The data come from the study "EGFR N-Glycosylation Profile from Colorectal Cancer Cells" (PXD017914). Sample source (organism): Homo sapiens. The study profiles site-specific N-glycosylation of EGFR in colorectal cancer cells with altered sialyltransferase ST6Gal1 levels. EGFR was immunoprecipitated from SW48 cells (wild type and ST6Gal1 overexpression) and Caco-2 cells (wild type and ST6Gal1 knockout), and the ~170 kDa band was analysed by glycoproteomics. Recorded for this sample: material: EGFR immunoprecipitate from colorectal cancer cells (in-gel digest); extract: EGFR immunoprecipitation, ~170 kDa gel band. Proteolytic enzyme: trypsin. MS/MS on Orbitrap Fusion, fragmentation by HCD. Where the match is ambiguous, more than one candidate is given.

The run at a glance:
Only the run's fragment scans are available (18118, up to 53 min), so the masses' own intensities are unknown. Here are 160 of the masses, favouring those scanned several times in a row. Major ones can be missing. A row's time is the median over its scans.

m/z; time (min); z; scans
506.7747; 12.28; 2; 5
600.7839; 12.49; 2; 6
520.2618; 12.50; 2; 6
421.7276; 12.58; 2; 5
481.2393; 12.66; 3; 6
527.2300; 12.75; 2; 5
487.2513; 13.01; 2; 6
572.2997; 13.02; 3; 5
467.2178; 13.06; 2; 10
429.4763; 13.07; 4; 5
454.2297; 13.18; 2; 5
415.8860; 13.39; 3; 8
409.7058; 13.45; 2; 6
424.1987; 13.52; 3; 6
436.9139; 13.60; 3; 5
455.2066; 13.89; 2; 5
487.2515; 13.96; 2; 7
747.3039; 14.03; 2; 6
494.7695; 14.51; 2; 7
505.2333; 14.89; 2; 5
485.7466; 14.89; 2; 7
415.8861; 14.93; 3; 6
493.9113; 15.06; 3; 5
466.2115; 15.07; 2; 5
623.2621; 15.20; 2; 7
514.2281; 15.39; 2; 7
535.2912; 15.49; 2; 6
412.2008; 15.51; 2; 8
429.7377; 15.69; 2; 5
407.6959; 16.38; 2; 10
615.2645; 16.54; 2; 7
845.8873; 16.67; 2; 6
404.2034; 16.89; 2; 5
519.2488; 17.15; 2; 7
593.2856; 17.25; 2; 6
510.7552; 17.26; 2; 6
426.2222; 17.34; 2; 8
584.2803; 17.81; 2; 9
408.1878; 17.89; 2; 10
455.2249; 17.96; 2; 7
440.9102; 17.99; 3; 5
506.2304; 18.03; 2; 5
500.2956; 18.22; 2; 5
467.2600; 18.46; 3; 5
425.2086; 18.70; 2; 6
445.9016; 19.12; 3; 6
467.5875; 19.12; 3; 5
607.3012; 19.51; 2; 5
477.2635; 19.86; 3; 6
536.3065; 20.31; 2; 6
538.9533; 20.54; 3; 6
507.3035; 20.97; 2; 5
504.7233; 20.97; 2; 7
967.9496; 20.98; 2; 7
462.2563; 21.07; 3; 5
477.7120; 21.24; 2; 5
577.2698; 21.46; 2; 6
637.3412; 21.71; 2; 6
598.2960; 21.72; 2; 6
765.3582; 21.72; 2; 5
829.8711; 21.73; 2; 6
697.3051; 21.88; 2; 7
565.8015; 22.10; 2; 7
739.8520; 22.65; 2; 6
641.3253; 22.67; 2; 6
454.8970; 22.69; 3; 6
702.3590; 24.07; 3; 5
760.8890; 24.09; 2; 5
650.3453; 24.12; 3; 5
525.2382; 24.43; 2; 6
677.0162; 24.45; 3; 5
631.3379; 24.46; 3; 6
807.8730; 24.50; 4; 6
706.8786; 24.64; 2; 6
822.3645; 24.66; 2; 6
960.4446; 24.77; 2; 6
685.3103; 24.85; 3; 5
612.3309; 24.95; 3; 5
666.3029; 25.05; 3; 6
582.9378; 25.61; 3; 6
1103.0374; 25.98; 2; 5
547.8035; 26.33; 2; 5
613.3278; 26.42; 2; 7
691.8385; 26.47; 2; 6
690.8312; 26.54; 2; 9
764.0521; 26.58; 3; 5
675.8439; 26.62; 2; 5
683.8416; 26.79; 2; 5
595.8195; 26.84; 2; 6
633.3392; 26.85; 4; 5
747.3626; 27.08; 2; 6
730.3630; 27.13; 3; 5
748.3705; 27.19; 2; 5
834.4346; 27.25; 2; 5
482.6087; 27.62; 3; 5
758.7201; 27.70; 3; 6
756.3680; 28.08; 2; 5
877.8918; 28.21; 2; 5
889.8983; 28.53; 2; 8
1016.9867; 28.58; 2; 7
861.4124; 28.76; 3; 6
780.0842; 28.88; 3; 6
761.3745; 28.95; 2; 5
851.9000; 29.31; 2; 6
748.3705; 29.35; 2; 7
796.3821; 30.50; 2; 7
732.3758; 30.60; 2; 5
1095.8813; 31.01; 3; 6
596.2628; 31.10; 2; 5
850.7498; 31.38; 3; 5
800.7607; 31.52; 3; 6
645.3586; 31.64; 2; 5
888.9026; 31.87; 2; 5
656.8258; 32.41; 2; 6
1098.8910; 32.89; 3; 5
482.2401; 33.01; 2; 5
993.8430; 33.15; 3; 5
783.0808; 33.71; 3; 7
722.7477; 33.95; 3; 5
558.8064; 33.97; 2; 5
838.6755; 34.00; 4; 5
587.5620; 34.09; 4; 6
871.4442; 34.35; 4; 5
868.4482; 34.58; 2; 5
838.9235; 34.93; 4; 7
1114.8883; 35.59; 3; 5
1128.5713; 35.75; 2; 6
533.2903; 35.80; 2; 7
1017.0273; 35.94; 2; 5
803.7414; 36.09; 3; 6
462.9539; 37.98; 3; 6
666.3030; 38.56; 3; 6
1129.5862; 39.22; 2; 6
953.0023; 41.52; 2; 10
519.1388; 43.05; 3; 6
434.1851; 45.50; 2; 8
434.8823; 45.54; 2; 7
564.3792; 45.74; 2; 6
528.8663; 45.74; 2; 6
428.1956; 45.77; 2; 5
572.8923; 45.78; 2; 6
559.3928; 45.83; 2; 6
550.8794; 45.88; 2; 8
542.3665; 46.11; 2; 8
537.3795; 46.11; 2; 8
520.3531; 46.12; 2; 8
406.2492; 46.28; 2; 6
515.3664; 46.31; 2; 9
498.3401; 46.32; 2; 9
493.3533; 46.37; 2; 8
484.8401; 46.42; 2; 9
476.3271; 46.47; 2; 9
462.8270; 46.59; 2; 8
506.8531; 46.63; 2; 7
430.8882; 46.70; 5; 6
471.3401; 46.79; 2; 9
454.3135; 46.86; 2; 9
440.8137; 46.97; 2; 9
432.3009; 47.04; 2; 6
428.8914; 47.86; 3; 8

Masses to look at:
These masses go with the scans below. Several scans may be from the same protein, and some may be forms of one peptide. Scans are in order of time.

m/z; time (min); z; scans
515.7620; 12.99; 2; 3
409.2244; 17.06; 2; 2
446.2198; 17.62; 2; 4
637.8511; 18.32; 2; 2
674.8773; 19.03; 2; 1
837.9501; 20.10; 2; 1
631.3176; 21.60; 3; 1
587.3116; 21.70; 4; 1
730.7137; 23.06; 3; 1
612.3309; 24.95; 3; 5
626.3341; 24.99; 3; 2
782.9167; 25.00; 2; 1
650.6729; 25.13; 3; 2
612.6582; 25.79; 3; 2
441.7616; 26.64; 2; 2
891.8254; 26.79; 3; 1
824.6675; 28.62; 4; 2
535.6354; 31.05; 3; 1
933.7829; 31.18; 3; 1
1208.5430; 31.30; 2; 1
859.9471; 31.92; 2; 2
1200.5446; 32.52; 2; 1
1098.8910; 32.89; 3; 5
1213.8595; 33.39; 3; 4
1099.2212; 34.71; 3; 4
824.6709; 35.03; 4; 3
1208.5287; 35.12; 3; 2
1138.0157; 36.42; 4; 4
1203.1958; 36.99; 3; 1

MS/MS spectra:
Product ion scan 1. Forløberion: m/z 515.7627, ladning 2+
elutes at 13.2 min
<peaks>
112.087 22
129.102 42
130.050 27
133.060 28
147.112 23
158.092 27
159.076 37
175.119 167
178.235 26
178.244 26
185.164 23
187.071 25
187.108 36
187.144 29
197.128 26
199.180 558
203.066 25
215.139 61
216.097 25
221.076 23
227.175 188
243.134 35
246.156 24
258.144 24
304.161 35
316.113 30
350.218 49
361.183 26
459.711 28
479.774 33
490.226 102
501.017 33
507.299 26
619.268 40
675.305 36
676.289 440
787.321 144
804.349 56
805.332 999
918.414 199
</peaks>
Proposed peptide: LLQEGEGER [85%]; alternatively LLQGEEGER [5%]
From: Isoform 2 of Toll/interleukin-1 receptor domain-containing adapter protein (TIRAP, P58753-2)
What each peak is (best match):
175.119  y1
304.161  y2
361.183  y3
490.226  y4
676.289  y6
804.349  y7
227.175  b2
158.092  y1-NH3
787.321  y7-NH3
199.180  a2
159.076  internal EG-CO
187.071  internal EG
316.113  internal EGE
112.087  imm. R-NH3

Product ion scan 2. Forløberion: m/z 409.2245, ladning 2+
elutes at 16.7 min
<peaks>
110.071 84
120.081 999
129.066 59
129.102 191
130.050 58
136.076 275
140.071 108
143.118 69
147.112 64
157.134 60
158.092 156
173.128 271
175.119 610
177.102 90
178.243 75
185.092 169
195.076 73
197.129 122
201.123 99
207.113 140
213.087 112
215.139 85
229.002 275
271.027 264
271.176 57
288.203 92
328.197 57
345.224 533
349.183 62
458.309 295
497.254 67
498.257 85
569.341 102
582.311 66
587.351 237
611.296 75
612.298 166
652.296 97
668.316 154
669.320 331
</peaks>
Proposed peptide: ETELGLR [99%]
What each peak is:
175.119  y1
288.203  y2
345.224  y3
458.309  y4
587.351  y5
158.092  y1-NH3
271.176  y2-NH3
328.197  y3-NH3
569.341  y5-H2O
213.087  b2-H2O

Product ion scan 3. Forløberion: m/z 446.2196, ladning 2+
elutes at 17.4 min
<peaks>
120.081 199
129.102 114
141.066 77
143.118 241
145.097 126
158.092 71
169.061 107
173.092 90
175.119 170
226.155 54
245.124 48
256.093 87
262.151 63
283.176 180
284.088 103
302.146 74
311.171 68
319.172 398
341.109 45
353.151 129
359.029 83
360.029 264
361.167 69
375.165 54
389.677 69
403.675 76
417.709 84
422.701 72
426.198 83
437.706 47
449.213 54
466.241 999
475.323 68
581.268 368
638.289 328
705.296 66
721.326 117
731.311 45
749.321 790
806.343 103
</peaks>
Proposed peptide: (+26)-GNLDGFSR [85%]
From: Synergin gamma (SYNRG, Q9UMZ2)
What each peak is:
175.119  y1
262.151  y2
466.241  y4
581.268  y5
311.171  b3
426.198  b4
158.092  y1-NH3
245.124  y2-NH3
449.213  y4-NH3
283.176  a3
437.706  parent-NH3++
120.081  imm. F

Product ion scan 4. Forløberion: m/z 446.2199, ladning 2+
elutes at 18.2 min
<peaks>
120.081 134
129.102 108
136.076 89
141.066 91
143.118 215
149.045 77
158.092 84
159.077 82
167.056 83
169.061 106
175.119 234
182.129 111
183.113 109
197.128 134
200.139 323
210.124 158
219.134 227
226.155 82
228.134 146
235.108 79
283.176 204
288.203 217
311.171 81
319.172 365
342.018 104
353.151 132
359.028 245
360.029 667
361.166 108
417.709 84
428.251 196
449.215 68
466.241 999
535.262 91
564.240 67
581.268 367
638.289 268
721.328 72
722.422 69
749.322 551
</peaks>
Proposed peptide: (+26)-GNLDGFSR [40%]
From: Synergin gamma (SYNRG, Q9UMZ2), if the peptide is right
What each peak is:
175.119  y1
466.241  y4
581.268  y5
311.171  b3
158.092  y1-NH3
449.215  y4-NH3
564.240  y5-NH3
283.176  a3
120.081  imm. F

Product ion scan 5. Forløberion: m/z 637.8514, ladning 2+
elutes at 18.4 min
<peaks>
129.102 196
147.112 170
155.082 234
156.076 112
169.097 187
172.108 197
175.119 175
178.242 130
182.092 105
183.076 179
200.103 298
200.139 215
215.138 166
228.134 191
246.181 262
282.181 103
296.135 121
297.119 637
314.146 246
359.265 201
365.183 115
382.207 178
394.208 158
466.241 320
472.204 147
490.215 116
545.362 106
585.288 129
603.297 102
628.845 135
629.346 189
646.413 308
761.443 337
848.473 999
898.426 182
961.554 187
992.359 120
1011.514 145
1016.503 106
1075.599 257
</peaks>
Proposed peptide: QANISDTSVIVK [99%]
What each peak is:
147.112  y1
246.181  y2
359.265  y3
545.362  y5
646.413  y6
761.443  y7
848.473  y8
961.554  y9
1075.599  y10
200.103  b2
314.146  b3
129.102  y1-H2O
182.092  b2-H2O
183.076  b2-NH3
296.135  b3-H2O
297.119  b3-NH3
898.426  b9-H2O
1011.514  b10-H2O
172.108  a2
628.845  parent-H2O++
200.139  internal NI-CO
228.134  internal NI
629.346  parent-H2O++ isotope

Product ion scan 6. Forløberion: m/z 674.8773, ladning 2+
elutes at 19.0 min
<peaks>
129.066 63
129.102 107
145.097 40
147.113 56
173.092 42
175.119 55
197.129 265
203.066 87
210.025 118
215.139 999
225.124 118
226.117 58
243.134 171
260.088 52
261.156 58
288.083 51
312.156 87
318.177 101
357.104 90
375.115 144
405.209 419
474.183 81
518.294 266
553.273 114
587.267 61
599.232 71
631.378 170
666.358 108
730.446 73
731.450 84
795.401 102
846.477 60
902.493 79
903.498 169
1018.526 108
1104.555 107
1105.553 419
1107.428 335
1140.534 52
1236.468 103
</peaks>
Proposed peptide: not identified

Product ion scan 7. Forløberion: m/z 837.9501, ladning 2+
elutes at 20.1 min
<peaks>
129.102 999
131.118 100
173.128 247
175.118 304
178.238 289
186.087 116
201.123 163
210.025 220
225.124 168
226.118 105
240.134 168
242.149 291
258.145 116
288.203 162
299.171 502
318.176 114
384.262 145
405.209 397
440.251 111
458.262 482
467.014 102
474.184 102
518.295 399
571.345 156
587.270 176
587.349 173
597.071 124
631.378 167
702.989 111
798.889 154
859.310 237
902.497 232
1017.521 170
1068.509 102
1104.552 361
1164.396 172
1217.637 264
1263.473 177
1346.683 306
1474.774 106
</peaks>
Proposed peptide: SLKEISDGDVIISGNK [99%]
From: Epidermal growth factor receptor (EGFR, P00533)
What each peak is:
318.176  y3
405.209  y4
518.295  y5
631.378  y6
902.497  y9
1017.521  y10
1104.552  y11
1217.637  y12
1346.683  y13
1474.774  y14
201.123  b2
458.262  b4
571.345  b5
129.102  y1-H2O
440.251  b4-H2O
173.128  a2
240.134  internal KE-H2O
258.145  internal KE

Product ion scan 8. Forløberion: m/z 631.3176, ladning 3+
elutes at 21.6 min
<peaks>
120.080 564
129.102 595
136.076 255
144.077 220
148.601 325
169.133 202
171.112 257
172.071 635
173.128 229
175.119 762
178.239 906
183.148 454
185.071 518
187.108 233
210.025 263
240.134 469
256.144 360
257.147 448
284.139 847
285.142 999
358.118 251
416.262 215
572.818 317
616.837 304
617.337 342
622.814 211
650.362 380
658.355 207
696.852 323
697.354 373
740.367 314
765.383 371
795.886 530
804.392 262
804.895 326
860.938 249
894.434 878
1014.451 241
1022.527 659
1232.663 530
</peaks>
Proposed peptide: NGLQSC(cam)PIKEDSFLQR [99%]
From: Epidermal growth factor receptor (EGFR, P00533)
What each peak is:
175.119  y1
416.262  y3
650.362  y5
765.383  y6
894.434  y7
1022.527  y8
1232.663  y10
616.837  y10++
696.852  y11++
740.367  y12++
804.392  y13++
860.938  y14++
172.071  b2
795.886  y13-NH3++
144.077  a2
171.112  internal GL
120.080  imm. F
617.337  y10++ isotope
697.354  y11++ isotope
804.895  y13++ isotope

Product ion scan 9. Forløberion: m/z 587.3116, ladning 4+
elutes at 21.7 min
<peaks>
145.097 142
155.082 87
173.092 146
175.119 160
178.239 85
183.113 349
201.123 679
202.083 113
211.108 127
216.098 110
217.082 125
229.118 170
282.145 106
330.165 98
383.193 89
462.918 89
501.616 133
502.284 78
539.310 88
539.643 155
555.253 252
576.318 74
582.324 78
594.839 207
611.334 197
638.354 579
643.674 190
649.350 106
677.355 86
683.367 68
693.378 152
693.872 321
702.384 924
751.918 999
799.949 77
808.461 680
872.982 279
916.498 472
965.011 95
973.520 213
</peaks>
Proposed peptide: EVATNSELVQSGKSE(me)ISELRR [35%]; alternatively EVATNSELVQSGKSEISE(me)LRR [35%]; alternatively EVATNSELVQSGKSEISELR(me)R [10%]
From: Keratin, type I cytoskeletal 14 (KRT14, P02533) (or a close relative), a common contaminant
What each peak is (best match):
175.119  y1
502.284  y8++
594.839  y10++
638.354  y11++
702.384  y12++
751.918  y13++
501.616  y13+++
808.461  y14++
539.310  y14+++
872.982  y15++
582.324  y15+++
916.498  y16++
611.334  y16+++
973.520  y17++
649.350  y17+++
229.118  b2
693.378  y12-H2O++
693.872  y12-NH3++
799.949  y14-NH3++
965.011  y17-NH3++
211.108  b2-H2O
282.145  b3-H2O
383.193  b4-H2O
201.123  a2
145.097  internal AT-CO
155.082  internal AT-H2O
173.092  internal AT
202.083  internal NS
216.098  internal TN
217.082  internal SE
330.165  internal SEL
539.643  y14+++ isotope

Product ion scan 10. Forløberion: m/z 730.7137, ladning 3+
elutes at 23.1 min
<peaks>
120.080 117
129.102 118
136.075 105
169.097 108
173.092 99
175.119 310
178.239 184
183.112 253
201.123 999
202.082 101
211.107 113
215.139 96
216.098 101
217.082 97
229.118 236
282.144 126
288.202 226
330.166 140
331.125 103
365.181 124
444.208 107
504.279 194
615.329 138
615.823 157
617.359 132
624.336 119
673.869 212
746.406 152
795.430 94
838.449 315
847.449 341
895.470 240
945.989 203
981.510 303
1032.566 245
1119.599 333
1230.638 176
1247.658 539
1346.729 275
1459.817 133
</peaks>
Proposed peptide: EVATNSELVQSGKSE(me)ISELR [65%]; alternatively EVATNSELVQSGK(me)SEISELR [5%]
From: Keratin, type I cytoskeletal 14 (KRT14, P02533) (or a close relative), a common contaminant, if the peptide is right
What each peak is (best match):
175.119  y1
288.202  y2
504.279  y4
617.359  y5
847.449  y7
1032.566  y9
1119.599  y10
1247.658  y11
624.336  y11++
1346.729  y12
673.869  y12++
1459.817  y13
838.449  y15++
895.470  y16++
945.989  y17++
981.510  y18++
229.118  b2
1230.638  y11-NH3
615.329  y11-H2O++
615.823  y11-NH3++
211.107  b2-H2O
282.144  b3-H2O
201.123  a2
173.092  internal AT
202.082  internal NS
216.098  internal TN
217.082  internal SE
330.166  internal SEL
331.125  internal NSE
444.208  internal NSEL

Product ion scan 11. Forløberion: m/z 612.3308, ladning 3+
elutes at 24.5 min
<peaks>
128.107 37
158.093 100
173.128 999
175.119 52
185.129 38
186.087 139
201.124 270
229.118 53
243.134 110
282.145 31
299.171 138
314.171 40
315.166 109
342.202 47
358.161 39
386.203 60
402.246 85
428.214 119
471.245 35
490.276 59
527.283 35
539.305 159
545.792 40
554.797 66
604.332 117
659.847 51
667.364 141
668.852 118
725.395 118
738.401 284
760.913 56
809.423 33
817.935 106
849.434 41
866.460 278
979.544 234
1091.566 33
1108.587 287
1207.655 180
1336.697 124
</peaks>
Proposed peptide: TVNALEVELQAQHNLR [99%]
What each peak is:
175.119  y1
402.246  y3
539.305  y4
667.364  y5
738.401  y6
866.460  y7
979.544  y8
490.276  y8++
1108.587  y9
554.797  y9++
1207.655  y10
604.332  y10++
1336.697  y11
668.852  y11++
725.395  y12++
760.913  y13++
817.935  y14++
201.124  b2
315.166  b3
386.203  b4
158.093  y1-NH3
849.434  y7-NH3
1091.566  y9-NH3
545.792  y9-H2O++
659.847  y11-H2O++
809.423  y14-NH3++
173.128  a2
185.129  internal AL
186.087  internal NA
229.118  internal EV
243.134  internal LE
299.171  internal NAL
314.171  internal ALE
342.202  internal LEV
358.161  internal EVE
428.214  internal NALE
471.245  internal LEVE

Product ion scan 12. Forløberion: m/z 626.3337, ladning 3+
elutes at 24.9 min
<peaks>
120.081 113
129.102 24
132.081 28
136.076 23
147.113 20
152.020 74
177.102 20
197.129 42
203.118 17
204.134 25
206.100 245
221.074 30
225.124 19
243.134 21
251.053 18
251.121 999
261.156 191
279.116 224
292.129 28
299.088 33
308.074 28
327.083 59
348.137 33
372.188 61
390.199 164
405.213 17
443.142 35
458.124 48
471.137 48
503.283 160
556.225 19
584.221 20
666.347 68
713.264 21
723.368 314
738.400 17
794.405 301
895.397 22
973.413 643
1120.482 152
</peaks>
Proposed peptide: (ac)-TVNALEVELQAQHNLR [35%]
What each peak is:
738.400  y6
243.134  b2
225.124  b2-H2O

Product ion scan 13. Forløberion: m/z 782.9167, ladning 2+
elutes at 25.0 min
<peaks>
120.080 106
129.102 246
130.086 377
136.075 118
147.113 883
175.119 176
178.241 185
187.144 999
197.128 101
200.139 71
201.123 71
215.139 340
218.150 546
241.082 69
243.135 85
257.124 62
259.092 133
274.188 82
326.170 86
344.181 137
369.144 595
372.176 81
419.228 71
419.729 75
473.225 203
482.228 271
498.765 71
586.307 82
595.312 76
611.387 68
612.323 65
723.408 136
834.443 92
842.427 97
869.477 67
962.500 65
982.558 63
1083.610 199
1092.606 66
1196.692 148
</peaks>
Proposed peptide: TIEELQQKILC(triox)AK [90%]
What each peak is:
147.113  y1
218.150  y2
369.144  y3
482.228  y4
595.312  y5
723.408  y6
1092.606  y9
215.139  b2
344.181  b3
473.225  b4
586.307  b5
842.427  b7
1083.610  b9
1196.692  b10
129.102  y1-H2O
130.086  y1-NH3
200.139  y2-H2O
201.123  y2-NH3
834.443  y7-NH3
962.500  y8-NH3
197.128  b2-H2O
326.170  b3-H2O
187.144  a2
241.082  internal EE-H2O
243.135  internal IE
257.124  internal QQ
259.092  internal EE
372.176  internal IEE

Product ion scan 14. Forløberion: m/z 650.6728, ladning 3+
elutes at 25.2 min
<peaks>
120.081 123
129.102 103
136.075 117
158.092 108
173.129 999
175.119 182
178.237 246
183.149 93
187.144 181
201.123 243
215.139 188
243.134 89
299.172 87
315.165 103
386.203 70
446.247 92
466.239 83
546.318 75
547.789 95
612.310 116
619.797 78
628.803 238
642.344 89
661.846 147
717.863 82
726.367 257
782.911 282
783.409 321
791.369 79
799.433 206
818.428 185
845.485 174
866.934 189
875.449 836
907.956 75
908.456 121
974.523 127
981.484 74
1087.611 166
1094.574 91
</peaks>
Relative to scan 11, the neutral mass is about 115.03 Da heavier. The peaks in common include that scan's b2, b3 and b4. Moved by the same mass, divided by the ion's charge: that scan's y7 to 981.484 (y8 here), y8 to 1094.574 (y9 here), y8++ to 547.789 (y9++ here), y9++ to 612.310 (y10++ here), y10++ to 661.846 (y11++ here).
Proposed peptide: TVNALEVELQAQHNLRD [99%]
What each peak is:
981.484  y8
1094.574  y9
547.789  y9++
612.310  y10++
661.846  y11++
726.367  y12++
782.911  y13++
818.428  y14++
875.449  y15++
201.123  b2
315.165  b3
386.203  b4
866.934  y15-NH3++
173.129  a2
215.139  internal LE-CO
243.134  internal LE
299.172  internal NAL
783.409  y13++ isotope

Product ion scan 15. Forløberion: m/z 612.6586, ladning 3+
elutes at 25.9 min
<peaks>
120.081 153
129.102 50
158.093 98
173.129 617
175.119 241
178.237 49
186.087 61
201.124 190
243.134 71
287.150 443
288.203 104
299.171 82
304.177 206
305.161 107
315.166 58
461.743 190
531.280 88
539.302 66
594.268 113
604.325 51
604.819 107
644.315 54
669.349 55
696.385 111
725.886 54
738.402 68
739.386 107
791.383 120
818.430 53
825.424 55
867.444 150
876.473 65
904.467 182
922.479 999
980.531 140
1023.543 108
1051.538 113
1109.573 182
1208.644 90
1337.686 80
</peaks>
Compared with scan 11, the neutral mass is about 0.98 Da heavier. Shared peaks include scan 11's b2, b3, y1, y4 and y6. Shifted by that mass, divided by the ion's charge: that scan's y7 to 867.444, y8 to 980.531, y9 to 1109.573, y10 to 1208.644, y10++ to 604.819.
Proposed peptide: TVNALEVELQ(deam)AQHNLR [50%]; alternatively TVNALEVELQAQ(deam)HNLR [40%]
What each peak is (best match):
175.119  y1
288.203  y2
539.302  y4
738.402  y6
867.444  y7
980.531  y8
1109.573  y9
1208.644  y10
604.819  y10++
1337.686  y11
669.349  y11++
725.886  y12++
818.430  y14++
201.124  b2
315.166  b3
158.093  y1-NH3
173.129  a2
299.171  internal NAL

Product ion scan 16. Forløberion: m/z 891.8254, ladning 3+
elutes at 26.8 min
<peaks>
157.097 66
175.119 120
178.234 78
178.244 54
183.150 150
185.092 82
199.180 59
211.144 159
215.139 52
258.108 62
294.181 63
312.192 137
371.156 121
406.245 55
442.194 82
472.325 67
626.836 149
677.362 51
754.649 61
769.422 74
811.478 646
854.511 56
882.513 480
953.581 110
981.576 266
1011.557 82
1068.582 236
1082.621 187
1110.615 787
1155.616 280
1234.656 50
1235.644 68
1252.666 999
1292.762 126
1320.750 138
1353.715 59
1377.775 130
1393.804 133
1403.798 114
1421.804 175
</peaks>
Proposed peptide: LLQERELVEPLTPSGEAPNQALLR [99%]
From: Epidermal growth factor receptor (EGFR, P00533)
What each peak is:
175.119  y1
472.325  y4
811.478  y7
406.245  y7++
1011.557  y9
1068.582  y10
1155.616  y11
1252.666  y12
626.836  y12++
1353.715  y13
677.362  y13++
769.422  b6
882.513  b7
981.576  b8
1110.615  b9
1320.750  b11
1421.804  b12
1234.656  y12-H2O
1235.644  y12-NH3
1403.798  b12-H2O
199.180  a2
854.511  a7
953.581  a8
1082.621  a9
1292.762  a11
1393.804  a12
157.097  internal PS-CO
183.150  internal PL-CO
185.092  internal PS
211.144  internal PL
215.139  internal LT
258.108  internal QE
294.181  internal PLT-H2O
312.192  internal PLT
371.156  internal PSGE
442.194  internal PSGEA

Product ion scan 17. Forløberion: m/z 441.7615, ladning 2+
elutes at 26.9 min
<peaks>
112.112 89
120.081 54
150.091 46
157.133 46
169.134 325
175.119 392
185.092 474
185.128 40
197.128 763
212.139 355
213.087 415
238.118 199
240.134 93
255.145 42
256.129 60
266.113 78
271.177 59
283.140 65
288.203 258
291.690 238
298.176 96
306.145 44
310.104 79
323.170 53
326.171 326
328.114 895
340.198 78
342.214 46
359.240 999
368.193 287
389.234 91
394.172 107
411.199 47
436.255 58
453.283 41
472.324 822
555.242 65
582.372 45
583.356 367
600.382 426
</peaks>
Proposed peptide: APNQALLR [90%]
From: Epidermal growth factor receptor (EGFR, P00533)
What each peak is:
175.119  y1
288.203  y2
472.324  y4
600.382  y5
283.140  b3
411.199  b4
271.177  y2-NH3
583.356  y5-NH3
266.113  b3-NH3
394.172  b4-NH3
255.145  a3

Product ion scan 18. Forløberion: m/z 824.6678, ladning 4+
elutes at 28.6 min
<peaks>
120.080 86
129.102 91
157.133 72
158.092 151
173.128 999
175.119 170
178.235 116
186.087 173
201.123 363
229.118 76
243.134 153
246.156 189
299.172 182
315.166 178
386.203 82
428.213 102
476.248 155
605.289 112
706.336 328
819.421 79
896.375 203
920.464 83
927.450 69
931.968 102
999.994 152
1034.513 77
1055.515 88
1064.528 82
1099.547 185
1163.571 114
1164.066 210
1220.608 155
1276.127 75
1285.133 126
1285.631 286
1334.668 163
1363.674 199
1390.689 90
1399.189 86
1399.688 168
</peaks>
Compared with scan 14, this peptide measures about 1345.65 Da heavier. Recurring here: that scan's b2, b3 and b4. Moved by the same mass, divided by the ion's charge: scan 14's y9++ to 1220.608 (y21++ here), y10++ to 1285.133 (y22++ here), y11++ to 1334.668 (y23++ here), y12++ to 1399.189 (y24++ here).
Proposed peptide: TVNALEVELQ(deam)AQHNLRDSLENTLTETEAR [80%]; alternatively TVNALEVELQAQ(deam)HNLRDSLENTLTETEAR [10%]; alternatively TVNALEVELQAQHN(deam)LRDSLENTLTETEAR [5%]
What each peak is (best match):
175.119  y1
246.156  y2
476.248  y4
605.289  y5
706.336  y6
819.421  y7
920.464  y8
1034.513  y9
1363.674  y12
999.994  y17++
1099.547  y19++
1164.066  y20++
1220.608  y21++
1285.133  y22++
1334.668  y23++
1399.189  y24++
201.123  b2
315.166  b3
386.203  b4
158.092  y1-NH3
1055.515  y18-NH3++
1276.127  y22-H2O++
1390.689  y24-NH3++
173.128  a2
186.087  internal NA
229.118  internal EV
243.134  internal LE
299.172  internal NAL
428.213  internal NALE
1285.631  y22++ isotope
1399.688  y24++ isotope

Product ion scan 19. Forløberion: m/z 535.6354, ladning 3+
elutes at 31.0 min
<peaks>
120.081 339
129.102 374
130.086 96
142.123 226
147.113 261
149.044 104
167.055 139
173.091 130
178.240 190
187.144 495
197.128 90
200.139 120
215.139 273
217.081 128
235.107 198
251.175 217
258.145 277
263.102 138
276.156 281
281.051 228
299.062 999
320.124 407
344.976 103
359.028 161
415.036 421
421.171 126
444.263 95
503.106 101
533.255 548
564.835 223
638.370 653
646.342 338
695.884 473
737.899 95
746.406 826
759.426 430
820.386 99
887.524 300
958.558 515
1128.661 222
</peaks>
Proposed peptide: ITDFGLAKLLGAEEK [99%]
From: Epidermal growth factor receptor (EGFR, P00533)
What each peak is:
147.113  y1
276.156  y2
533.255  y5
646.342  y6
759.426  y7
887.524  y8
444.263  y8++
958.558  y9
1128.661  y11
564.835  y11++
638.370  y12++
695.884  y13++
746.406  y14++
215.139  b2
129.102  y1-H2O
130.086  y1-NH3
258.145  y2-H2O
737.899  y14-NH3++
197.128  b2-H2O
187.144  a2
200.139  internal AK
217.081  internal TD
235.107  internal DF-CO
263.102  internal DF
320.124  internal DFG
421.171  internal TDFG
120.081  imm. F

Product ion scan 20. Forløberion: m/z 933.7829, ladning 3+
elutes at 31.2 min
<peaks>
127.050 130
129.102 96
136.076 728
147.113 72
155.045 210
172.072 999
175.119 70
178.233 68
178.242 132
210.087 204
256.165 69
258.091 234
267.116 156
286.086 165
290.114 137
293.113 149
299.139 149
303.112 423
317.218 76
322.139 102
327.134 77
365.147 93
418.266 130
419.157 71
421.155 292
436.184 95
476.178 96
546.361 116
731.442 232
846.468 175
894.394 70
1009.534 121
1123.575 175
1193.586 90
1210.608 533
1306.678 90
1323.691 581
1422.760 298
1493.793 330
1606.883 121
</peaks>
Proposed peptide: GNMYYENSYALAVLSNYDANKTGLK [99%]
From: Epidermal growth factor receptor (EGFR, P00533)
What each peak is:
147.113  y1
317.218  y3
418.266  y4
546.361  y5
731.442  y7
846.468  y8
1009.534  y9
1123.575  y10
1210.608  y11
1323.691  y12
1422.760  y13
1493.793  y14
1606.883  y15
172.072  b2
303.112  b3
129.102  y1-H2O
1193.586  y11-NH3
155.045  b2-NH3
286.086  b3-NH3
256.165  internal ALA
293.113  internal YE
299.139  internal YY-CO
322.139  internal SYA
327.134  internal YY
365.147  internal NSY
436.184  internal NSYA
136.076  imm. Y

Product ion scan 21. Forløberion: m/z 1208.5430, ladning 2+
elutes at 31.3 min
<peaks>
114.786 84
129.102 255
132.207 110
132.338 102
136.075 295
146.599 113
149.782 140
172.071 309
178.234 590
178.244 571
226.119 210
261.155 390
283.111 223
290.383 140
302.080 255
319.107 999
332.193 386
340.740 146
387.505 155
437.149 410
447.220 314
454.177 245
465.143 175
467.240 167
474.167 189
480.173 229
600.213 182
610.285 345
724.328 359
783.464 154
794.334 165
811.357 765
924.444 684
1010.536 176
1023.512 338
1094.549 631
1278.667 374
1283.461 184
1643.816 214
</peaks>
Proposed peptide: GNM(ox)YYENSYALAVLSNYDANK [99%]
From: Epidermal growth factor receptor (EGFR, P00533)
What each peak is:
261.155  y2
332.193  y3
447.220  y4
610.285  y5
724.328  y6
811.357  y7
924.444  y8
1023.512  y9
1094.549  y10
1278.667  y12
172.071  b2
319.107  b3
129.102  y1-H2O
794.334  y7-NH3
302.080  b3-NH3
465.143  b4-NH3
474.167  internal M(ox)YY
480.173  internal SNYD
136.075  imm. Y

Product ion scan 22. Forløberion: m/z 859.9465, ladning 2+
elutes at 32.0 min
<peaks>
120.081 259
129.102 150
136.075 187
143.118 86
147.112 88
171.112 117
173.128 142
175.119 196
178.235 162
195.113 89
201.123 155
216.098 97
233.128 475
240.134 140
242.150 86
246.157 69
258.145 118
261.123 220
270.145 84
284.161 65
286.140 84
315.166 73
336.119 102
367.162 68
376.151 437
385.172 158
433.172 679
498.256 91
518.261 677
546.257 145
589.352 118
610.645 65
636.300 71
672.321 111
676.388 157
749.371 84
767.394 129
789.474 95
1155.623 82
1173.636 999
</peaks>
Proposed peptide: PYDGIPASEISSILEK [99%]
From: Epidermal growth factor receptor (EGFR, P00533)
What each peak is:
147.112  y1
589.352  y5
676.388  y6
789.474  y7
1173.636  y11
261.123  b2
376.151  b3
433.172  b4
546.257  b5
129.102  y1-H2O
258.145  y2-H2O
1155.623  y11-H2O
233.128  a2
518.261  a5
143.118  internal GI-CO
171.112  internal GI
173.128  internal IS-CO
201.123  internal IS
286.140  internal DGI
336.119  internal YDG
385.172  internal PASE
498.256  internal PASEI
136.075  imm. Y

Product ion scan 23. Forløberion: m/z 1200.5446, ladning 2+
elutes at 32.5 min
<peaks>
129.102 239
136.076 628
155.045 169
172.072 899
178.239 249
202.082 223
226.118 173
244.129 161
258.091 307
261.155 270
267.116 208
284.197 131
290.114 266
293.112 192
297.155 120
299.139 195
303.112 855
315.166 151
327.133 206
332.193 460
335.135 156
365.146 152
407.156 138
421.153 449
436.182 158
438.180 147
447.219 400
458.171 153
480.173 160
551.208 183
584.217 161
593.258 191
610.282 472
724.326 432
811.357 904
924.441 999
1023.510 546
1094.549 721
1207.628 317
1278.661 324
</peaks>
Against scan 21, the neutral mass is about 16.00 Da lighter. The peaks in common include scan 21's y4, y5, y6, y7, y8, y9, y10 and y12. Moved by the same mass: that scan's b3 to 303.112.
Proposed peptide: GNMYYENSYALAVLSNYDANK [99%]
From: Epidermal growth factor receptor (EGFR, P00533)
What each peak is:
261.155  y2
332.193  y3
447.219  y4
610.282  y5
724.326  y6
811.357  y7
924.441  y8
1023.510  y9
1094.549  y10
1207.628  y11
1278.661  y12
172.072  b2
303.112  b3
129.102  y1-H2O
244.129  y2-NH3
315.166  y3-NH3
593.258  y5-NH3
155.045  b2-NH3
202.082  internal NS
284.197  internal LAV
293.112  internal YE
299.139  internal YY-CO
327.133  internal YY
365.146  internal NSY
407.156  internal YEN
436.182  internal NSYA
458.171  internal MYY
480.173  internal SNYD
136.076  imm. Y

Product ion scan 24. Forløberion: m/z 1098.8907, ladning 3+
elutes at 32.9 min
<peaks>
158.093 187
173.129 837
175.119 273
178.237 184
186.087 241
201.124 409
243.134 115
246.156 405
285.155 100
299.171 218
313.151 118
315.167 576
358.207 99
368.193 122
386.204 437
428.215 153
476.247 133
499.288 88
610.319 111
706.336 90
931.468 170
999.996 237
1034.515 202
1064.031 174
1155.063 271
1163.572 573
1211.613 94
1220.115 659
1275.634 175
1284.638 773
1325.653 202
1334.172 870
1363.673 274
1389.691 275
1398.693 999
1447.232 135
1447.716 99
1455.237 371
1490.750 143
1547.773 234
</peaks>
Compared with scan 14, the neutral mass is about 1344.65 Da heavier. Recurring here: scan 14's b2, b3 and b4. Moved by the same mass, divided by the ion's charge: that scan's y9++ to 1220.115 (y21++ here), y10++ to 1284.638 (y22++ here), y11++ to 1334.172 (y23++ here), y12++ to 1398.693 (y24++ here), y13++ to 1455.237 (y25++ here).
Proposed peptide: TVNALEVELQAQHNLRDSLENTLTETEAR [99%]
What each peak is:
175.119  y1
246.156  y2
476.247  y4
706.336  y6
1034.515  y9
1363.673  y12
931.468  y16++
999.996  y17++
1064.031  y18++
1220.115  y21++
1284.638  y22++
1334.172  y23++
1398.693  y24++
1455.237  y25++
1490.750  y26++
201.124  b2
315.167  b3
386.204  b4
499.288  b5
1547.773  b14
158.093  y1-NH3
1155.063  y20-NH3++
1211.613  y21-NH3++
1275.634  y22-H2O++
1325.653  y23-NH3++
1389.691  y24-H2O++
368.193  b4-H2O
610.319  b6-H2O
173.129  a2
358.207  a4
186.087  internal NA
243.134  internal LE
285.155  internal VNA
299.171  internal NAL
428.215  internal NALE

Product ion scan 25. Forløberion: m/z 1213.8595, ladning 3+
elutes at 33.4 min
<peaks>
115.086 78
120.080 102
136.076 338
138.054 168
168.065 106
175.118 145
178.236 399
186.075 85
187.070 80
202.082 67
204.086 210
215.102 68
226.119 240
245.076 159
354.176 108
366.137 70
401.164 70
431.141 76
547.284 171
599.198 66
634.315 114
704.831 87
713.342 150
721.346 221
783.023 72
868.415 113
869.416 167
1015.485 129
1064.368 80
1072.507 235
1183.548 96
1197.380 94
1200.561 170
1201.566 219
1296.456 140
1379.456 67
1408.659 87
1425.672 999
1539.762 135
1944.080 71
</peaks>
Proposed peptide: ALM(ox)DEEDM(ox)DDVVDADEYLIPQQGFFSSPSTSR [90%]
From: Epidermal growth factor receptor (EGFR, P00533)
What each peak is:
175.118  y1
547.284  y5
634.315  y6
721.346  y7
868.415  y8
1015.485  y9
1072.507  y10
1200.561  y11
1425.672  y13
713.342  y13++
1197.380  b10
1296.456  b11
1183.548  y11-NH3
1408.659  y13-NH3
704.831  y13-NH3++
187.070  internal DA
215.102  internal DV
226.119  internal PQ
245.076  internal DE
354.176  internal PQQ
401.164  internal VDAD
431.141  internal DADE
120.080  imm. F
136.076  imm. Y
1201.566  y11 isotope

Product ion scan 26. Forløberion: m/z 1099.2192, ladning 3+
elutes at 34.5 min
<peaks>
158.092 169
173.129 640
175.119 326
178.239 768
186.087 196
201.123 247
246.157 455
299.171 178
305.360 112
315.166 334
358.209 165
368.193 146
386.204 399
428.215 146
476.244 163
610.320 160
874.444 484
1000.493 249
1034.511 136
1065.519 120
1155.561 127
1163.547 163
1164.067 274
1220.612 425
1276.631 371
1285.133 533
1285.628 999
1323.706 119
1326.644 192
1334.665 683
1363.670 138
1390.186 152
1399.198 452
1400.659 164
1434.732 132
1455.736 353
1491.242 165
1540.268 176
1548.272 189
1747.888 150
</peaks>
Compared with scan 24, this peptide measures about 0.99 Da heavier. Recurring here: scan 24's b2, b3, b4, y1, y2, y4, y9 and y12. Shifted by that mass, divided by the ion's charge: that scan's y17++ to 1000.493, y21++ to 1220.612, y22++ to 1285.133, y23++ to 1334.665, y24++ to 1399.198.
Proposed peptide: TVNALEVELQAQHN(deam)LRDSLENTLTETEAR [98%]
What each peak is:
175.119  y1
246.157  y2
476.244  y4
1034.511  y9
1163.547  y10
1276.631  y11
1363.670  y12
1747.888  y15
874.444  y15++
1000.493  y17++
1164.067  y20++
1220.612  y21++
1285.133  y22++
1334.665  y23++
1399.198  y24++
1455.736  y25++
1491.242  y26++
1548.272  y27++
201.123  b2
315.166  b3
386.204  b4
158.092  y1-NH3
1155.561  y20-NH3++
1390.186  y24-H2O++
368.193  b4-H2O
610.320  b6-H2O
173.129  a2
358.209  a4
186.087  internal NA
299.171  internal NAL
428.215  internal NALE
1285.628  y22++ isotope

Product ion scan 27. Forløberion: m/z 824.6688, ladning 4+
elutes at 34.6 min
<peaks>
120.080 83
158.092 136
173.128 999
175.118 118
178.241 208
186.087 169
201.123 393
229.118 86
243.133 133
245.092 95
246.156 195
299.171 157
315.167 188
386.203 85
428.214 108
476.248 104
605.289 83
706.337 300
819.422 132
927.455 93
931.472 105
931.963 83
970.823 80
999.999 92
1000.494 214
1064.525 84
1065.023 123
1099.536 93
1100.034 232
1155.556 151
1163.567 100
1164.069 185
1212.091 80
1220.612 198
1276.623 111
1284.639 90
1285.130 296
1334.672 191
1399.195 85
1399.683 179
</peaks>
Proposed peptide: TVNALEVELQAQHN(deam)LRDSLENTLTETEAR [50%]; alternatively TVNALEVELQAQ(deam)HNLRDSLENTLTETEAR [40%]
What each peak is (best match):
175.118  y1
246.156  y2
476.248  y4
605.289  y5
706.337  y6
819.422  y7
1163.567  y10
1276.623  y11
931.963  y16++
1000.494  y17++
1064.525  y18++
1100.034  y19++
1164.069  y20++
1220.612  y21++
1285.130  y22++
1334.672  y23++
1399.195  y24++
970.823  y25+++
201.123  b2
315.167  b3
386.203  b4
158.092  y1-NH3
1155.556  y20-NH3++
1212.091  y21-NH3++
173.128  a2
186.087  internal NA
229.118  internal EV
243.133  internal LE
299.171  internal NAL
428.214  internal NALE
1065.023  y18++ isotope

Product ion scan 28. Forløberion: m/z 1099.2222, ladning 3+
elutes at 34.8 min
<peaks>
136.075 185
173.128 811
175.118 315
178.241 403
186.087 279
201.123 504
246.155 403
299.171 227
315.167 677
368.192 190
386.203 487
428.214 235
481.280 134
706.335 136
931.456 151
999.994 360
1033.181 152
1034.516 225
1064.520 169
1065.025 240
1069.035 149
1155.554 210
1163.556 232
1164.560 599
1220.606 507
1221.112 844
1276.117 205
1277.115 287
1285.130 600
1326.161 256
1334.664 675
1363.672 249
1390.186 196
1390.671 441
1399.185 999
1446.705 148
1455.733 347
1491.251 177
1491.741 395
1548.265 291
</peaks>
The same precursor as scan 26 and at about the same time. A modification may sit on another residue here, which would move the fragments between the two sites. Shared peaks include scan 26's y12, y21++, y22++, y23++, y24++, y25++, y26++ and y27++.
Proposed peptide: TVNALEVELQAQ(deam)HNLRDSLENTLTETEAR [95%]
What each peak is:
175.118  y1
246.155  y2
706.335  y6
1034.516  y9
1163.556  y10
1363.672  y12
931.456  y16++
999.994  y17++
1064.520  y18++
1220.606  y21++
1285.130  y22++
1334.664  y23++
1399.185  y24++
1455.733  y25++
1491.251  y26++
1548.265  y27++
201.123  b2
315.167  b3
386.203  b4
1155.554  y20-NH3++
1276.117  y22-H2O++
1326.161  y23-NH3++
1390.186  y24-H2O++
1390.671  y24-NH3++
1446.705  y25-H2O++
368.192  b4-H2O
481.280  b5-H2O
173.128  a2
186.087  internal NA
299.171  internal NAL
428.214  internal NALE
1065.025  y18++ isotope
1221.112  y21++ isotope
1491.741  y26++ isotope

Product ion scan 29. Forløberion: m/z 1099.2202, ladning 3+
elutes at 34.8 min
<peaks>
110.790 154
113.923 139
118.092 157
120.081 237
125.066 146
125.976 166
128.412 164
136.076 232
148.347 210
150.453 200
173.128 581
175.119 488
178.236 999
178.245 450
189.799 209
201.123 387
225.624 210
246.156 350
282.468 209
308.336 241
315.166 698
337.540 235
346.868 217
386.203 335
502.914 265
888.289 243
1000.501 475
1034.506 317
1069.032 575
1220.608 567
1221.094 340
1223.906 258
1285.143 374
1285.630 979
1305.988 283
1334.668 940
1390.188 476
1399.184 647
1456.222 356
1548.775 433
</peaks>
The same precursor as scan 26 and at about the same time. Recurring here: scan 26's b3, b4, y1, y2, y9, y21++, y23++ and y24++.
Proposed peptide: TVNALEVELQAQHN(deam)LRDSLENTLTETEAR [65%]; alternatively TVNALEVELQAQ(deam)HNLRDSLENTLTETEAR [5%]
What each peak is (best match):
175.119  y1
246.156  y2
1034.506  y9
1220.608  y21++
1334.668  y23++
1399.184  y24++
201.123  b2
315.166  b3
386.203  b4
1548.775  b14
1390.188  y24-H2O++
173.128  a2

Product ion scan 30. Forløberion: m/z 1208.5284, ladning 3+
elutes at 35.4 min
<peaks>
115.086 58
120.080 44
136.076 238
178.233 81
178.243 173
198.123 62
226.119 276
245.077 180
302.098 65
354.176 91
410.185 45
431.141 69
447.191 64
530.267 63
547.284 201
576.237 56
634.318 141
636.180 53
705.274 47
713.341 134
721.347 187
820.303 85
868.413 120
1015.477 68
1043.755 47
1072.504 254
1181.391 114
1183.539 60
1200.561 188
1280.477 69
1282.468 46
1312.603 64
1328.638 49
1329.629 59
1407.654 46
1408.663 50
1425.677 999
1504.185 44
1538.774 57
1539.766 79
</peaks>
Compared with scan 25, this peptide measures about 15.99 Da lighter. Recurring here: that scan's y6, y7, y8, y9, y10, y11, y13 and y13++. Moved by the same mass: scan 25's b10 to 1181.391, b11 to 1280.477.
Proposed peptide: ALM(ox)DEEDMDDVVDADEYLIPQQGFFSSPSTSR [99%]
From: Epidermal growth factor receptor (EGFR, P00533)
What each peak is:
547.284  y5
634.318  y6
721.347  y7
868.413  y8
1015.477  y9
1072.504  y10
1200.561  y11
1328.638  y12
1425.677  y13
713.341  y13++
1538.774  y14
447.191  b4
576.237  b5
705.274  b6
820.303  b7
1181.391  b10
1280.477  b11
530.267  y5-NH3
1183.539  y11-NH3
1407.654  y13-H2O
1408.663  y13-NH3
198.123  internal PQ-CO
226.119  internal PQ
245.077  internal DE
302.098  internal DAD
354.176  internal PQQ
431.141  internal DADE
120.080  imm. F
136.076  imm. Y
1539.766  y14 isotope

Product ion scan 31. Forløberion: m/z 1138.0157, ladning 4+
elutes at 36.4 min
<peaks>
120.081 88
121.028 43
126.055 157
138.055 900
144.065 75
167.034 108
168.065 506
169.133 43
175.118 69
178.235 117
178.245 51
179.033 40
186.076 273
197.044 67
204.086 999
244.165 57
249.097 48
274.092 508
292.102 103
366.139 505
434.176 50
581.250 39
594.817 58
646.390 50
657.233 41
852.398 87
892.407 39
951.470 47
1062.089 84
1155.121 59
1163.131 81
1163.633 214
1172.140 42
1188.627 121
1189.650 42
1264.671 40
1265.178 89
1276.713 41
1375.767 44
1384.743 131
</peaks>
Proposed peptide: no confident match

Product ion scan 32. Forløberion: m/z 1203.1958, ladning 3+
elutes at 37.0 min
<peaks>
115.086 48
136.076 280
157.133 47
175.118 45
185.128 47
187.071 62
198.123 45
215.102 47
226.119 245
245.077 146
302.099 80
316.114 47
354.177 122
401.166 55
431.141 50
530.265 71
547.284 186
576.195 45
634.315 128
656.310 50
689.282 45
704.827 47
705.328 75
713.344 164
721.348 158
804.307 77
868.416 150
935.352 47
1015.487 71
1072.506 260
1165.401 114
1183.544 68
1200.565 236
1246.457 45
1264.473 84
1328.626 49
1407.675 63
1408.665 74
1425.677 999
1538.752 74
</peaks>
Relative to scan 30, this peptide measures about 16.00 Da lighter. Recurring here: that scan's y8, y9, y10, y11, y12, y13, y13++ and y14. Moved by the same mass: scan 30's b6 to 689.282, b7 to 804.307, b10 to 1165.401, b11 to 1264.473.
Proposed peptide: ALMDEEDMDDVVDADEYLIPQQGFFSSPSTSR [99%]
From: Epidermal growth factor receptor (EGFR, P00533)
What each peak is:
175.118  y1
547.284  y5
634.315  y6
721.348  y7
868.416  y8
1015.487  y9
1072.506  y10
1200.565  y11
1328.626  y12
1425.677  y13
713.344  y13++
1538.752  y14
185.128  b2
689.282  b6
804.307  b7
935.352  b8
1165.401  b10
1264.473  b11
1183.544  y11-NH3
1407.675  y13-H2O
704.827  y13-NH3++
1246.457  b11-H2O
157.133  a2
187.071  internal DA
198.123  internal PQ-CO
215.102  internal DV
226.119  internal PQ
245.077  internal DE
302.099  internal DAD
316.114  internal ADE
354.177  internal PQQ
401.166  internal VDAD
431.141  internal DADE
136.076  imm. Y
705.328  y13-NH3++ isotope

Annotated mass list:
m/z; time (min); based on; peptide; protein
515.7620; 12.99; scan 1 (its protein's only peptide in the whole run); LLQEGEGER; TIRAP (rests on one peptide)
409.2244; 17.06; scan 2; ETELGLR; -
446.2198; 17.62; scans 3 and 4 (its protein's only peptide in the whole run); (+26)-GNLDGFSR; SYNRG (rests on one peptide)
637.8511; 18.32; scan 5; QANISDTSVIVK; -
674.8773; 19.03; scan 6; unlabelled; -
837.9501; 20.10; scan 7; SLKEISDGDVIISGNK; EGFR
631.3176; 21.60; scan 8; NGLQSC(cam)PIKEDSFLQR; EGFR
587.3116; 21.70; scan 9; EVATNSELVQSGKSE(me)ISELRR (site uncertain); KRT14 (or a close relative), a contaminant
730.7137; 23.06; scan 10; EVATNSELVQSGKSE(me)ISELR (uncertain); KRT14 (or a close relative), a contaminant, if the peptide is right
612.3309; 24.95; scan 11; TVNALEVELQAQHNLR; -
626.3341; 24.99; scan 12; (ac)-TVNALEVELQAQHNLR (only a guess); -
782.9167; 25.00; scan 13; TIEELQQKILC(triox)AK; -
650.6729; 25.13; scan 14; TVNALEVELQAQHNLRD; -
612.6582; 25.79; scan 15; TVNALEVELQ(deam)AQHNLR (site uncertain); -
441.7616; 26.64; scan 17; APNQALLR; EGFR
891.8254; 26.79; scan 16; LLQERELVEPLTPSGEAPNQALLR; EGFR
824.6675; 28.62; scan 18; TVNALEVELQ(deam)AQHNLRDSLENTLTETEAR (site uncertain); -
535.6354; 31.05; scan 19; ITDFGLAKLLGAEEK; EGFR
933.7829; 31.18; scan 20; GNMYYENSYALAVLSNYDANKTGLK; EGFR
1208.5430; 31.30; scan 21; GNM(ox)YYENSYALAVLSNYDANK; EGFR
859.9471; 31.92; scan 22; PYDGIPASEISSILEK; EGFR
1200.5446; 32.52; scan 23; GNMYYENSYALAVLSNYDANK; EGFR
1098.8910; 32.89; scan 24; TVNALEVELQAQHNLRDSLENTLTETEAR; -
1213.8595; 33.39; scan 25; ALM(ox)DEEDM(ox)DDVVDADEYLIPQQGFFSSPSTSR; EGFR
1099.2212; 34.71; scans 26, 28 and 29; TVNALEVELQAQHN(deam)LRDSLENTLTETEAR; -
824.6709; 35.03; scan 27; TVNALEVELQAQHN(deam)LRDSLENTLTETEAR (site uncertain); -
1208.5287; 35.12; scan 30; ALM(ox)DEEDMDDVVDADEYLIPQQGFFSSPSTSR; EGFR
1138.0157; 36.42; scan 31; unlabelled; -
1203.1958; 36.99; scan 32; ALMDEEDMDDVVDADEYLIPQQGFFSSPSTSR; EGFR

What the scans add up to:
- Scans 7, 8, 16, 17, 19, 20, 21, 22, 23, 25, 30 and 32: 9 peptides of Epidermal growth factor receptor (EGFR, P00533). These scans cover residues 109-133, 452-467, 682-705, 853-867, 914-929, 1000-1031 and 1053-1068 of its 1210 residues.